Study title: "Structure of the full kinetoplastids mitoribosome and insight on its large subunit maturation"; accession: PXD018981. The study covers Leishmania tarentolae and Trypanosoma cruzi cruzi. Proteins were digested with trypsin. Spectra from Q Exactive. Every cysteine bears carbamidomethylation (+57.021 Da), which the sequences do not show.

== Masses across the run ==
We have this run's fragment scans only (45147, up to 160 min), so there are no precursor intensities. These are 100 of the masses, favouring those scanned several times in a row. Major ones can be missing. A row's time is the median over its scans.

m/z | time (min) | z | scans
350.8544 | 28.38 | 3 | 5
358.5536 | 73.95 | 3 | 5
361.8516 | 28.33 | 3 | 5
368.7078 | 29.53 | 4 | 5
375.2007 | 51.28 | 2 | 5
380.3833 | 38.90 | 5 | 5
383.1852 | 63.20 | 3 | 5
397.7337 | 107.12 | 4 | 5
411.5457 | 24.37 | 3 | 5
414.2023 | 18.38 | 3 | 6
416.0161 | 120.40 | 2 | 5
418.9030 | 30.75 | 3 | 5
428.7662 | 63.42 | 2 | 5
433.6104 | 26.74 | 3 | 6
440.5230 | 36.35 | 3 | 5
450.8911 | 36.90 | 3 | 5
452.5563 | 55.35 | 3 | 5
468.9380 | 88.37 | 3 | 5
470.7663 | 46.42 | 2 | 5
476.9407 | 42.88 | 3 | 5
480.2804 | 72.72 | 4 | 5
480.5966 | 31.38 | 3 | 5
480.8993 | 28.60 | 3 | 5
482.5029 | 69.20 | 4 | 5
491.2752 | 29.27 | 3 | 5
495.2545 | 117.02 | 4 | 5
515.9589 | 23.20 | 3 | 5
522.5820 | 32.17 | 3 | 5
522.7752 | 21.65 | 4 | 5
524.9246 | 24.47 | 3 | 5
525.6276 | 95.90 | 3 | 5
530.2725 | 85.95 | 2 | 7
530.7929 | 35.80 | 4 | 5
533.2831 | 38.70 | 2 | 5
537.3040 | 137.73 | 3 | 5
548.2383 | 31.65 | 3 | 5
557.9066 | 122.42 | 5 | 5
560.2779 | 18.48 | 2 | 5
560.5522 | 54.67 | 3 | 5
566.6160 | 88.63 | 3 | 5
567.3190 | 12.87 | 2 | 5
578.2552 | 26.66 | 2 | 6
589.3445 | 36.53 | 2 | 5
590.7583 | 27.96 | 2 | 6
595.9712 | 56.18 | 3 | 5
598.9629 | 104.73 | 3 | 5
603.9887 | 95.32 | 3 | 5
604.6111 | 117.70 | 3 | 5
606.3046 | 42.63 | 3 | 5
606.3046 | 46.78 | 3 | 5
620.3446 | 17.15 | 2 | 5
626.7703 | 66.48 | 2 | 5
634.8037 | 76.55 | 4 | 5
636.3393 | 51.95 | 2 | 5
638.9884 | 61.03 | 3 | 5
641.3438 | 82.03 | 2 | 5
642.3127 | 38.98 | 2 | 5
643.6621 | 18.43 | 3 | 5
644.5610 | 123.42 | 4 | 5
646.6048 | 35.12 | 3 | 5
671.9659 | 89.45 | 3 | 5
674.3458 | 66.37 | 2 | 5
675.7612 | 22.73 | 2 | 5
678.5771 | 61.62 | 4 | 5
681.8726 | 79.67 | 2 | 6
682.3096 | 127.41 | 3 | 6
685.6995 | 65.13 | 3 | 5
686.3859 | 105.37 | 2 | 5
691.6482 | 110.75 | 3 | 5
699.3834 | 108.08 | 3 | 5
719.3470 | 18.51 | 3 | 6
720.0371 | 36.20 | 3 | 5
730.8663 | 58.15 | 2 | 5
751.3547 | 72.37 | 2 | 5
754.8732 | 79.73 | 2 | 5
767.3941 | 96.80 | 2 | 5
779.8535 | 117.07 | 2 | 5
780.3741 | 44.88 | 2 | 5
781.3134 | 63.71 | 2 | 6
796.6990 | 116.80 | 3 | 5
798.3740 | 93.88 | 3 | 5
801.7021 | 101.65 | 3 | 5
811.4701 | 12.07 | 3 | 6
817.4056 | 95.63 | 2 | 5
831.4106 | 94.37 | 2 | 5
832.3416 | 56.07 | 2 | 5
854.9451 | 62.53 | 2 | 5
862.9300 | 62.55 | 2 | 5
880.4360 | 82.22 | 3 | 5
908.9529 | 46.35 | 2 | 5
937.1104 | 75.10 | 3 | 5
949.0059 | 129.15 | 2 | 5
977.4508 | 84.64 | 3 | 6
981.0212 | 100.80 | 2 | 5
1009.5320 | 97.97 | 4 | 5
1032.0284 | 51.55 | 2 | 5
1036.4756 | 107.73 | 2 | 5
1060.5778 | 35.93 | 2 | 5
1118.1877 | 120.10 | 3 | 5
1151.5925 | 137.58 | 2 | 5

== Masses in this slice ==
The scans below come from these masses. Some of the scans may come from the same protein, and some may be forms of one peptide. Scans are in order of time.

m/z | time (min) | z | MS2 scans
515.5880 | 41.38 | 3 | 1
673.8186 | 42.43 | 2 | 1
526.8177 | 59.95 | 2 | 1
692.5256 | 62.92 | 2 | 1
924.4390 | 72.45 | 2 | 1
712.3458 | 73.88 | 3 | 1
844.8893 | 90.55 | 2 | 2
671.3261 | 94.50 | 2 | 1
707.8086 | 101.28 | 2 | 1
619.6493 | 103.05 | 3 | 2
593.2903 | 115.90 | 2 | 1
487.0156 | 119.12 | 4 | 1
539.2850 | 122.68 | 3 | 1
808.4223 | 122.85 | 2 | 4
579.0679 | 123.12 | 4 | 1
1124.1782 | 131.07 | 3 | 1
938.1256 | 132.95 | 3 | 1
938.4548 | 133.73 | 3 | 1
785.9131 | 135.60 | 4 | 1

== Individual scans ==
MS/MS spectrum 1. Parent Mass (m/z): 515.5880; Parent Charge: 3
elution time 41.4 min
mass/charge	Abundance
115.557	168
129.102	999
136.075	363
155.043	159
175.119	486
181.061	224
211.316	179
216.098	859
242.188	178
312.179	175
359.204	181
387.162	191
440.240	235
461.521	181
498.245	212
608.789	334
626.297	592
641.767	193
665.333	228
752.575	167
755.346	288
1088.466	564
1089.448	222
Peak assignments:
mz,ion
175.12,y1 +R
312.18,y2 +H
440.24,y3 +Q
626.30,y5 +GE
755.35,y6 +E
1088.47,y9 +FGE
608.79,y10++ +K
665.33,y11++ +L
216.10,b2 +SQ
242.19,internal LK
Proposed peptides:
* SQLKFGEEGEQHR: 0.99
From: Uncharacterized protein (ECC02_008083, A0A7J6XWY2, Trypanosoma cruzi)

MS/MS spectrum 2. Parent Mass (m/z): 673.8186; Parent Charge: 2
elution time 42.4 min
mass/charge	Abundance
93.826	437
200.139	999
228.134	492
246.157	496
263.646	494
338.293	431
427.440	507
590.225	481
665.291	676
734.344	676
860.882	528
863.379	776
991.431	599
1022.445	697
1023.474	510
Peak assignments:
mz,ion
246.16,y2 +AR
734.34,y8
863.38,y9 +E
991.43,y10 +Q
228.13,b2 +NI
200.14,a2
Proposed peptides:
* NIQQEAASSGDAR: 0.90
From: Present in the outer mitochondrial membrane proteome 24 (C3747_13g408, A0A2V2XCE3, Trypanosoma cruzi)

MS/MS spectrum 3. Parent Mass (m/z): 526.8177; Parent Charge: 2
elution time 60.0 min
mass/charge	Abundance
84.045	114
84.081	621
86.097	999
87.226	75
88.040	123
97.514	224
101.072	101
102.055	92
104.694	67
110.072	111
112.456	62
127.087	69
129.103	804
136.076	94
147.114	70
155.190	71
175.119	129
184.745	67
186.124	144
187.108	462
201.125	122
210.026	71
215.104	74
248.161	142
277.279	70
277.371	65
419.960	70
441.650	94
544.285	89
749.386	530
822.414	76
Peak assignments: -
Proposed peptides: no reliable match

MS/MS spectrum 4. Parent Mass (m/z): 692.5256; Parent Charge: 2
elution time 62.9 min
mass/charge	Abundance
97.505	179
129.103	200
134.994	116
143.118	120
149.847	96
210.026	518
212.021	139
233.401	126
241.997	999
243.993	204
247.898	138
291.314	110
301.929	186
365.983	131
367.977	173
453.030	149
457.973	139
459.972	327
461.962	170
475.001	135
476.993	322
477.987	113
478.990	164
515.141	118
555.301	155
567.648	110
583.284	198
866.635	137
Peak assignments: -
Proposed peptides: no reliable match

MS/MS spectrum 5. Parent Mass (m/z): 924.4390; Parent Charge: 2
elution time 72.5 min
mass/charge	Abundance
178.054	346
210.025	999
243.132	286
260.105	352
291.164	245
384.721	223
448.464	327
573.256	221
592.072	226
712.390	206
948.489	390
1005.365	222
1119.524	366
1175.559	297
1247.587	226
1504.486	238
Peak assignments:
mz,ion
291.16,y3 +GSK
1119.52,y11
1247.59,y12 +Q
243.13,b2 +EI
Proposed peptides:
* EIVCVQAGQCGNQIGSK: 0.85
* something unlisted: 0.15
From: Tubulin beta chain (P08562, Trypanosoma cruzi)

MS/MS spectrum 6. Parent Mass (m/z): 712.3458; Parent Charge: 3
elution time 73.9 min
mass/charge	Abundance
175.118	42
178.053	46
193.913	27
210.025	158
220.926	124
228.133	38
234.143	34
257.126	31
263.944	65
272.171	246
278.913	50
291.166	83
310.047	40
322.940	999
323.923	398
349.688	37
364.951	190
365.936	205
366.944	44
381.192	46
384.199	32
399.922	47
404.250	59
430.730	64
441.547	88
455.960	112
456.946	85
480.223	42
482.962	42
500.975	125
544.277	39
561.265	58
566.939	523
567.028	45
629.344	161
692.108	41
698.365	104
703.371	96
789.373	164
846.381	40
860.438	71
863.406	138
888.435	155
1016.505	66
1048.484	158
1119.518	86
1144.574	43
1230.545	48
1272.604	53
Peak assignments:
mz,ion
234.14,y2 +SK
291.17,y3 +G
404.25,y4 +I
703.37,y7 +GNQ
863.41,y8 +C
1048.48,y10 +GQ
1119.52,y11 +A
629.34,b5
789.37,b6 +C
888.44,b7 +V
1016.51,b8 +Q
544.28,b9++ +A
1144.57,b10 +G
1272.60,b11 +Q
846.38,y8-NH3
1230.55,y12-NH3
257.13,b4-NH3++
Proposed peptides:
* MREIVCVQAGQCGNQIGSK: 0.99
From: Tubulin beta chain (P08562, Trypanosoma cruzi)

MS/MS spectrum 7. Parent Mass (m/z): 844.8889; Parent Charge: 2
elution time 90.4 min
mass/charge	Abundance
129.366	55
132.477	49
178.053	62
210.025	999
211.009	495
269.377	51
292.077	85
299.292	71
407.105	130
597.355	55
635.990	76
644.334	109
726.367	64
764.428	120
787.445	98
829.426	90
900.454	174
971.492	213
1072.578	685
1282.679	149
Peak assignments:
mz,ion
644.33,y6
829.43,y8 +NA
900.45,y9 +A
971.49,y10 +A
1282.68,y13 +PLT
292.08,b2 +CM
407.11,b3 +D
Proposed peptides:
* CMDPLTAANAPVSEGR: 0.90
From: Uncharacterized protein (C3747_138g83, A0A2V2WBT2, Trypanosoma cruzi)

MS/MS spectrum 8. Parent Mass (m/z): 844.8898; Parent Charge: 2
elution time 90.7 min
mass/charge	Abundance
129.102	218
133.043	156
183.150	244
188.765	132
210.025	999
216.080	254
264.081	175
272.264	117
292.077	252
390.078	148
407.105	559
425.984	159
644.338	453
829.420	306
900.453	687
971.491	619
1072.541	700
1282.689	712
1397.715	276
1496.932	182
The same precursor as scan 7 and at about the same time. Shared peaks include that scan's b2, b3, y6, y8, y9, y10 and y13.
Peak assignments:
mz,ion
644.34,y6
829.42,y8 +NA
900.45,y9 +A
971.49,y10 +A
1072.54,y11 +T
1282.69,y13 +PL
1397.72,y14 +D
292.08,b2 +CM
407.11,b3 +D
133.04,a1
264.08,a2
Proposed peptides:
* CMDPLTAANAPVSEGR: 0.90
From: Uncharacterized protein (C3747_138g83, A0A2V2WBT2, Trypanosoma cruzi)

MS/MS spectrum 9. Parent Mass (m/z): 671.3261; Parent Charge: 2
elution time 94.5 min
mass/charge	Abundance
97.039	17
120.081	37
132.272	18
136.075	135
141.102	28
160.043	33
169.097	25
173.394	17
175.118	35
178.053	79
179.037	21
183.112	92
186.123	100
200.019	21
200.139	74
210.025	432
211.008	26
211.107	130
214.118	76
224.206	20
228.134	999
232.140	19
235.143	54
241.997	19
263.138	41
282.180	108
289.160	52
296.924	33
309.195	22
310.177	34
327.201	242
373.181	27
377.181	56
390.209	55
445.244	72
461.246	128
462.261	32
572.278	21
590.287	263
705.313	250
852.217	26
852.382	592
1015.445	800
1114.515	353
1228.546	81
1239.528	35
Peak assignments:
mz,ion
175.12,y1 +R
232.14,y2 +G
289.16,y3 +G
390.21,y4 +T
461.25,y5 +A
590.29,y6 +E
705.31,y7 +D
852.38,y8 +F
1015.45,y9 +Y
1114.52,y10 +V
1228.55,y11 +N
228.13,b2 +IN
327.20,b3 +V
373.18,y4-NH3
572.28,y6-H2O
211.11,b2-NH3
309.20,b3-H2O
310.18,b3-NH3
200.14,a2
186.12,internal NV-CO
214.12,internal NV
235.14,internal VY-CO
263.14,internal VY
377.18,internal NVY
120.08,imm F
136.08,imm Y
Proposed peptides:
* INVYFDEATGGR: 0.99
From: Tubulin beta chain (P08562, Trypanosoma cruzi)

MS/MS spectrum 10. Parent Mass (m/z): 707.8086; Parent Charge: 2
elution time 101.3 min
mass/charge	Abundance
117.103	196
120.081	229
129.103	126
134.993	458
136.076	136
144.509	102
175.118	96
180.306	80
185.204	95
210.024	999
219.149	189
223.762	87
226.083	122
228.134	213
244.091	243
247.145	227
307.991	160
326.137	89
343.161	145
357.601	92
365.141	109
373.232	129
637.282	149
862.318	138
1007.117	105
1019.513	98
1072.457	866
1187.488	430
Peak assignments: -
Proposed peptides: no peptide assigned

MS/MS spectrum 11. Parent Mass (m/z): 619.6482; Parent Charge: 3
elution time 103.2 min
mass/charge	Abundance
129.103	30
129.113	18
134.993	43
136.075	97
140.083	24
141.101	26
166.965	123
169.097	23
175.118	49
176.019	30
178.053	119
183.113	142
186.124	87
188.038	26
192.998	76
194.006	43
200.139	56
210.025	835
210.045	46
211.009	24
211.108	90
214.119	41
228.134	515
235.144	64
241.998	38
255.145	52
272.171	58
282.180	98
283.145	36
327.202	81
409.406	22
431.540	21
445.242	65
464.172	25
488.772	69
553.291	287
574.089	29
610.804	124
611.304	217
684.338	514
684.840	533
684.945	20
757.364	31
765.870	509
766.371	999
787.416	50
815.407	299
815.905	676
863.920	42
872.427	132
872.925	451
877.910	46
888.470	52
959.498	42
Compared with scan 9, the neutral mass is about 515.29 Da heavier. The peaks in common include that scan's b2, b3 and y1.
Peak assignments:
mz,ion
175.12,y1 +R
272.17,y2 +P
186.12,y3++ +V
488.77,y9++
553.29,y10++ +E
610.80,y11++ +D
684.34,y12++ +F
765.87,y13++ +Y
815.41,y14++ +V
872.43,y15++ +N
228.13,b2 +IN
327.20,b3 +V
255.15,y2-NH3
787.42,y7-NH3
888.47,y8-NH3
959.50,y9-NH3
757.36,y13-NH3++
863.92,y15-NH3++
211.11,b2-NH3
200.14,a2
129.11,imm R
136.08,imm Y
684.84,y12++ isotope
Proposed peptides:
* INVYFDEATGGRYVPR: 0.99
From: Tubulin beta chain (P08562, Trypanosoma cruzi)

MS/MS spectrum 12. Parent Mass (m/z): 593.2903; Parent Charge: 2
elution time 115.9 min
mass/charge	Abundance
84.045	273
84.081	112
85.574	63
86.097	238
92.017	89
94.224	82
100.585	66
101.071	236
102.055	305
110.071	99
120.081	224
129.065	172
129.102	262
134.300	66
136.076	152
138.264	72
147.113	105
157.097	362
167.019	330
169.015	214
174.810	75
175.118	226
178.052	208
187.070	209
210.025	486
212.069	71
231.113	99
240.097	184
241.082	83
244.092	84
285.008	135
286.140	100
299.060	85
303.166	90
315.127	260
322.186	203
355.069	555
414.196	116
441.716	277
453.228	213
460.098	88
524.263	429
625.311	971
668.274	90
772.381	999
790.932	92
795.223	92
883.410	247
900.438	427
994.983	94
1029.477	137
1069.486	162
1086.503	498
Peak assignments:
mz,ion
175.12,y1 +R
322.19,y2 +F
453.23,y3 +M
524.26,y4 +A
625.31,y5 +T
772.38,y6 +F
900.44,y7 +Q
1029.48,y8 +E
1086.50,y9 +G
157.10,b2 +VG
286.14,b3 +E
414.20,b4 +Q
883.41,y7-NH3
441.72,y7-H2O++
129.10,a2
187.07,internal GE
315.13,internal GEQ
84.05,imm E-H2O
101.07,imm Q
102.06,imm E
120.08,imm F
Proposed peptides:
* VGEQFTAMFR: 0.99
From: Tubulin beta chain (P08562, Trypanosoma cruzi)

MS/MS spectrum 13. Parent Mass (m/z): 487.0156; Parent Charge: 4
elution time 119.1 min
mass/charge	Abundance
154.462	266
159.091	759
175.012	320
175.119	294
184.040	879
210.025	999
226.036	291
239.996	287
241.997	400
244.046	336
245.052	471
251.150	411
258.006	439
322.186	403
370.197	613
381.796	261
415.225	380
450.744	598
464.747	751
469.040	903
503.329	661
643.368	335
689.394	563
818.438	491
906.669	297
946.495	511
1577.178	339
Peak assignments:
mz,ion
175.12,y1 +R
503.33,y4 +SLK
689.39,y6 +AD
818.44,y7 +E
946.50,y8 +Q
251.15,b2 +HI
643.37,b6
322.19,b6++
415.23,b7++ +W
450.74,b8++ +A
464.75,y8-H2O++
370.20,b3-H2O
159.09,imm W
Proposed peptides:
* HIHLAAWAVQEADSLKR: 0.99
From: Uncharacterized protein (C3747_138g83, A0A2V2WBT2, Trypanosoma cruzi)

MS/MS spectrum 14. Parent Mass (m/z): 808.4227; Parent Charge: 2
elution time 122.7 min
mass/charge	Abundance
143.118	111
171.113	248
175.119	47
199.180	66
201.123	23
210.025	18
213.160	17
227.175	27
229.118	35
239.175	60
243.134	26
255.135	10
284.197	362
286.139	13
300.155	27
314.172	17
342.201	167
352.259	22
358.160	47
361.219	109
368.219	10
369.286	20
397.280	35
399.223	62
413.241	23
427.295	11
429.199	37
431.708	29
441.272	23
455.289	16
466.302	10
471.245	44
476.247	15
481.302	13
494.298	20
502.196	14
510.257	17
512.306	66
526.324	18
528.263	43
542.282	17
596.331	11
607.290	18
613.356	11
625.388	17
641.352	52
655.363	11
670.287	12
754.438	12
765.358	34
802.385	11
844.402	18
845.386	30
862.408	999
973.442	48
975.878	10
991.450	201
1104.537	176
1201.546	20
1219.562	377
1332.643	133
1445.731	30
Peak assignments:
mz,ion
175.12,y1 +R
361.22,y3 +SV
476.25,y4 +D
607.29,y5 +M
765.36,y7 +GT
862.41,y8 +P
431.71,y8++
991.45,y9 +E
1104.54,y10 +L
1219.56,y11 +D
1332.64,y12 +I
1445.73,y13 +L
171.11,b2 +AV
284.20,b3 +L
397.28,b4 +I
512.31,b5 +D
625.39,b6 +L
754.44,b7 +E
844.40,y8-H2O
845.39,y8-NH3
973.44,y9-H2O
1201.55,y11-H2O
494.30,b5-H2O
143.12,a2
369.29,a4
199.18,internal LI-CO
201.12,internal ID-CO
213.16,internal VL
227.18,internal LI
229.12,internal ID
243.13,internal LE
342.20,internal LID
358.16,internal DLE
441.27,internal VLID
455.29,internal LIDL
471.25,internal IDLE
502.20,internal PGTMD
Proposed peptides:
* AVLIDLEPGTMDSVR: 0.99
From: Tubulin beta chain (P08562, Trypanosoma cruzi)

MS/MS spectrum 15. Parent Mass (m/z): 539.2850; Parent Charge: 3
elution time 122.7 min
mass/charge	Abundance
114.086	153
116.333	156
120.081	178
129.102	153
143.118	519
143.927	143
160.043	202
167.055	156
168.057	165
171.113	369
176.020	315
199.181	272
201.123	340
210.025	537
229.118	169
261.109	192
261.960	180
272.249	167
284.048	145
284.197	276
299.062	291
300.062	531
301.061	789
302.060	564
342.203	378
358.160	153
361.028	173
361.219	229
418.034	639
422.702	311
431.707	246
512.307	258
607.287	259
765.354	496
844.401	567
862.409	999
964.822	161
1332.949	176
The same neutral mass as scan 14, in a different charge state and at about the same time. Recurring here: that scan's b2, b3, b5, y3, y5, y7, y8 and y8++.
Peak assignments:
mz,ion
361.22,y3 +SVR
607.29,y5 +MD
765.35,y7 +GT
862.41,y8 +P
431.71,y8++
171.11,b2 +AV
284.20,b3 +L
512.31,b5 +ID
844.40,y8-H2O
422.70,y8-H2O++
143.12,a2
342.20,internal LID
358.16,internal DLE
Proposed peptides:
* AVLIDLEPGTMDSVR: 0.99
From: Tubulin beta chain (P08562, Trypanosoma cruzi)

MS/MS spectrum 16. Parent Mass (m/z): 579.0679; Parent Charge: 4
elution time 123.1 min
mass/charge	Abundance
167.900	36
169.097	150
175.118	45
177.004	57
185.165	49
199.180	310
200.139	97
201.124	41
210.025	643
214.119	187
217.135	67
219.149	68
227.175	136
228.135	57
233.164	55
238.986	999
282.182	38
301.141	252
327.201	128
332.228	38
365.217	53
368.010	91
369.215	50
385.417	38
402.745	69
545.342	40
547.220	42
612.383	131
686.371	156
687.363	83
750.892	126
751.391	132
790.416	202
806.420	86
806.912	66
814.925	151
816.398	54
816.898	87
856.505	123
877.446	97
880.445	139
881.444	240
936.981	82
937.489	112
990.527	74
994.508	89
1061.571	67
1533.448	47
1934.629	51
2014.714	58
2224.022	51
Peak assignments:
mz,ion
545.34,y4
686.37,y11++
750.89,y12++ +E
814.93,y13++ +Q
880.45,y14++ +M
936.98,y15++ +L
227.18,b2 +II
806.42,y13-NH3++
199.18,a2
751.39,y12++ isotope
937.49,y15++ isotope
Proposed peptides:
* IIVNLMQEPLREEMALERK at M+1: 0.85
* something unlisted: 0.15
From: Uncharacterized protein (C3747_138g83, A0A2V2WBT2, Trypanosoma cruzi)

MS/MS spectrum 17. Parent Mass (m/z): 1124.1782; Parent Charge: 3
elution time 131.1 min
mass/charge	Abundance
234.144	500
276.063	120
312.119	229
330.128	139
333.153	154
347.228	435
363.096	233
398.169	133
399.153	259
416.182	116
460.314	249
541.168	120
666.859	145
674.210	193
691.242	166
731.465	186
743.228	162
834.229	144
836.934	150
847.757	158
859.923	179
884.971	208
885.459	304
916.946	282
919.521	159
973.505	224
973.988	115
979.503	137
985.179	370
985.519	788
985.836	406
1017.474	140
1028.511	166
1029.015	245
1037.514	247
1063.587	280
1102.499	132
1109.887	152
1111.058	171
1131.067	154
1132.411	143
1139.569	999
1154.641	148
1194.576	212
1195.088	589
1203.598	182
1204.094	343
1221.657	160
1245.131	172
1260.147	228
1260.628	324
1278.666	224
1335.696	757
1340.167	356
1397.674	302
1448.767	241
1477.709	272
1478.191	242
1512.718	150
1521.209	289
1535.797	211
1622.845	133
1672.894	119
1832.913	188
Peak assignments:
mz,ion
234.14,y2 +SK
347.23,y3 +I
460.31,y4 +L
731.47,y7 +GTL
919.52,y9 +GM
1063.59,y11 +GS
1221.66,y13 +GT
1278.67,y14 +G
1335.70,y15 +G
1448.77,y16 +L
1535.80,y17 +S
1672.89,y18 +H
836.93,y18++
1832.91,y19 +C
916.95,y19++
973.51,y20++ +I
1037.51,y21++ +Q
1111.06,y22++ +F
1139.57,y23++ +G
1203.60,y24++ +Q
1260.15,y25++ +L
1340.17,y26++ +C
1397.67,y27++ +D
1477.71,y28++ +C
1521.21,y29++ +S
330.13,b3 +EAE
1028.51,y21-H2O++
1029.02,y21-NH3++
1131.07,y23-NH3++
1194.58,y24-H2O++
1195.09,y24-NH3++
1512.72,y29-NH3++
312.12,b3-H2O
399.15,b4-H2O
674.21,b6-H2O
834.23,b7-H2O
1132.41,b10-H2O
276.06,internal CD
333.15,internal QGF
363.10,internal SCD
1204.09,y24++ isotope
Proposed peptides:
* EAESCDCLQGFQICHSLGGGTGSGMGTLLISK: 0.99
From: Tubulin beta chain (P08562, Trypanosoma cruzi)

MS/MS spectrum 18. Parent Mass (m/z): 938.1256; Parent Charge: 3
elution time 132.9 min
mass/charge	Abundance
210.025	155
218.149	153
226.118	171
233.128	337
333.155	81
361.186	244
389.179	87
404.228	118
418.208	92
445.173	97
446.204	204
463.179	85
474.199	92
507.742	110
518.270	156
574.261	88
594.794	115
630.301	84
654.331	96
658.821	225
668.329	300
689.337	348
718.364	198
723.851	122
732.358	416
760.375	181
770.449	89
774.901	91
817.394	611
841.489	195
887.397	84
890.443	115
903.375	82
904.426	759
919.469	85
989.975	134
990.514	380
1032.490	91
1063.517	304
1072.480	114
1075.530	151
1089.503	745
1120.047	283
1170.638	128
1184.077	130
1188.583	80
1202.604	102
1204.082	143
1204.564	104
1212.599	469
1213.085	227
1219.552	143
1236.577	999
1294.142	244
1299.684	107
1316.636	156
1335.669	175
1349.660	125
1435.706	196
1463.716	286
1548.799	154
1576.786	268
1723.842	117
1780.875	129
Peak assignments:
mz,ion
218.15,y2 +AK
404.23,y3 +W
518.27,y4 +N
689.34,y6 +GN
760.38,y7 +A
817.39,y8 +G
904.43,y9 +S
1032.49,y10 +Q
1089.50,y11 +G
1236.58,y12 +F
1349.66,y13 +I
989.98,y18++
1063.52,y19++ +F
1120.05,y20++ +I
1184.08,y21++ +Q
1212.60,y22++ +G
1294.14,y23++ +Y
226.12,b3 +AGP
389.18,b4 +Y
446.20,b5 +G
574.26,b6 +Q
990.51,b9 +IFR
1202.60,b11 +PD
1316.64,b12 +N
658.82,b12++
1463.72,b13 +F
732.36,b13++
1576.79,b14 +I
1723.84,b15 +F
1780.88,b16 +G
887.40,y9-NH3
507.74,y10-H2O++
1072.48,y11-NH3
1219.55,y12-NH3
1204.08,y22-NH3++
723.85,b13-NH3++
361.19,a4
418.21,a5
1435.71,a13
1548.80,a14
333.16,internal FGQ
474.20,internal PDNF
Proposed peptides:
* AGPYGQIFRPDNFIFGQSGAGNNWAK: 0.85
* AGPYGQLFRPDNFIFGQSGAGNNWAK: 0.10
From: Tubulin beta chain (P08562, Trypanosoma cruzi)

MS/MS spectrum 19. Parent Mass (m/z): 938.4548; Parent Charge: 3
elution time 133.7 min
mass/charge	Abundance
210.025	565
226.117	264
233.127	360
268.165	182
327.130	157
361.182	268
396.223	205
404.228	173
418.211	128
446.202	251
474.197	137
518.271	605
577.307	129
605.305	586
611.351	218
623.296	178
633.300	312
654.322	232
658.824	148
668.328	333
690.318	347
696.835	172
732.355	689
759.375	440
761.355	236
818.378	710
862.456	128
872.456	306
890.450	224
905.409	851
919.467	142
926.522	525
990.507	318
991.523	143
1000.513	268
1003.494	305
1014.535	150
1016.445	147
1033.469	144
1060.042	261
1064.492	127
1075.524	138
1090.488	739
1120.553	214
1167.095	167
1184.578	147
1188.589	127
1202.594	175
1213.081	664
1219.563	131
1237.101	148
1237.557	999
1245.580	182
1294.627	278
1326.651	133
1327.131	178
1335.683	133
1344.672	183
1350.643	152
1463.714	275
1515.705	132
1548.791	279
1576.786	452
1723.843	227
Peak assignments:
mz,ion
404.23,y3 +WAK
518.27,y4 +N
633.30,y5 +N[Deamidated]
690.32,y6 +G
761.36,y7 +A
818.38,y8 +G
905.41,y9 +S
1033.47,y10 +Q
1090.49,y11 +G
1237.56,y12 +F
1350.64,y13 +I
1120.55,y20++
1184.58,y21++ +Q
1213.08,y22++ +G
1294.63,y23++ +Y
226.12,b3 +AGP
446.20,b5 +YG
990.51,b9
1202.59,b11 +PD
658.82,b12++ +N
1463.71,b13 +F
732.36,b13++
1576.79,b14 +I
1723.84,b15 +F
1016.45,y10-NH3
418.21,a5
1548.79,a14
327.13,internal PDN
474.20,internal PDNF
Proposed peptides:
* AGPYGQIFRPDNFIFGQSGAGN[Deamidated]NWAK: 0.50
* AGPYGQLFRPDNFIFGQSGAGN[Deamidated]NWAK: 0.50
From: Tubulin beta chain (P08562, Trypanosoma cruzi)

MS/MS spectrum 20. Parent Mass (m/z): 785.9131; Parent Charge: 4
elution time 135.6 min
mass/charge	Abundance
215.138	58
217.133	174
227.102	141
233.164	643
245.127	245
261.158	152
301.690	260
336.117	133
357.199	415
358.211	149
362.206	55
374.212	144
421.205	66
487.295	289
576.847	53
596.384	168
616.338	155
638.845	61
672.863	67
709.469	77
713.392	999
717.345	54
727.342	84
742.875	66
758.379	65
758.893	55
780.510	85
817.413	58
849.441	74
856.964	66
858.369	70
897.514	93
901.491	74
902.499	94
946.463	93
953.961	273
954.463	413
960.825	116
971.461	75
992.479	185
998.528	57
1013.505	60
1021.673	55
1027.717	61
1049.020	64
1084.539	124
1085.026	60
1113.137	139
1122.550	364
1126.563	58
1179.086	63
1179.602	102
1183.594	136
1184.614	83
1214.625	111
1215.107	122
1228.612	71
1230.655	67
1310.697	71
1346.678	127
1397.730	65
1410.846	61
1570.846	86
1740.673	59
Peak assignments:
mz,ion
374.21,y3 +AQR
487.30,y4 +L
616.34,y5 +E
713.39,y6 +P
357.20,y6++
897.51,y8 +LA
1126.56,y10 +ND
1183.59,y11 +G
1346.68,y12 +Y
998.53,y18++
960.83,y26+++
261.16,b2 +FI
362.21,b3 +T
1570.85,b14
1122.55,b20++
1179.09,b21++ +L
1214.63,b22++ +A
233.16,a2
215.14,internal IT
227.10,internal PE
Proposed peptides:
* FITAEEGRQLQALLSHYGNDLAPELAQR: 0.90
From: Putative mitochondrial RNA binding complex 1 subunit (C3747_56g16, A0A2V2WV90, Trypanosoma cruzi)

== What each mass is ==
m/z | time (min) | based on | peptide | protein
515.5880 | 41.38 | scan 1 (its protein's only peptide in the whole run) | SQLKFGEEGEQHR | Uncharacterized protein (A0A7J6XWY2) (rests on one peptide)
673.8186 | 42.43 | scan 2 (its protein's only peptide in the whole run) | NIQQEAASSGDAR | Present in the outer mitochondrial membrane proteome 24 (A0A2V2XCE3) (rests on one peptide)
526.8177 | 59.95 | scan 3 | unlabelled | -
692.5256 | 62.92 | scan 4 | unlabelled | -
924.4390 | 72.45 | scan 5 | EIVCVQAGQCGNQIGSK | Tubulin beta chain (P08562)
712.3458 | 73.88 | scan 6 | MREIVCVQAGQCGNQIGSK | Tubulin beta chain (P08562)
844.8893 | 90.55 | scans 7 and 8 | CMDPLTAANAPVSEGR | Uncharacterized protein (A0A2V2WBT2)
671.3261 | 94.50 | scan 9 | INVYFDEATGGR | Tubulin beta chain (P08562)
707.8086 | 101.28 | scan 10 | unlabelled | -
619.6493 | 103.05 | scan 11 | INVYFDEATGGRYVPR | Tubulin beta chain (P08562)
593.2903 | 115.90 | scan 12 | VGEQFTAMFR | Tubulin beta chain (P08562)
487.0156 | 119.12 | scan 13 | HIHLAAWAVQEADSLKR | Uncharacterized protein (A0A2V2WBT2)
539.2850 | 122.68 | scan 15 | AVLIDLEPGTMDSVR | Tubulin beta chain (P08562)
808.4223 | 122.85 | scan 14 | AVLIDLEPGTMDSVR | Tubulin beta chain (P08562)
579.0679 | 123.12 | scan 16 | IIVNLMQEPLREEMALERK at M+1 | Uncharacterized protein (A0A2V2WBT2)
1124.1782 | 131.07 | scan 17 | EAESCDCLQGFQICHSLGGGTGSGMGTLLISK | Tubulin beta chain (P08562)
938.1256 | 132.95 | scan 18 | AGPYGQIFRPDNFIFGQSGAGNNWAK | Tubulin beta chain (P08562)
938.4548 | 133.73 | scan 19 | AGPYGQIFRPDNFIFGQSGAGN[Deamidated]NWAK (I or L uncertain) | Tubulin beta chain (P08562)
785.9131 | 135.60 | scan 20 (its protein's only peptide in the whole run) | FITAEEGRQLQALLSHYGNDLAPELAQR | Putative mitochondrial RNA binding complex 1 subunit (A0A2V2WV90) (rests on one peptide)

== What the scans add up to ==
- Scans 5, 6, 9, 11, 12, 14, 15, 17, 18 and 19: 8 peptides of Tubulin beta chain (P08562, Trypanosoma cruzi). These scans cover residues 1-19, 47-103, 123-154 and 381-390 of its 442 residues.
- Scans 7, 8, 13 and 16: 3 peptides of Uncharacterized protein (C3747_138g83, A0A2V2WBT2, Trypanosoma cruzi). These scans cover residues 270-286, 307-325 and 331-346 of its 379 residues.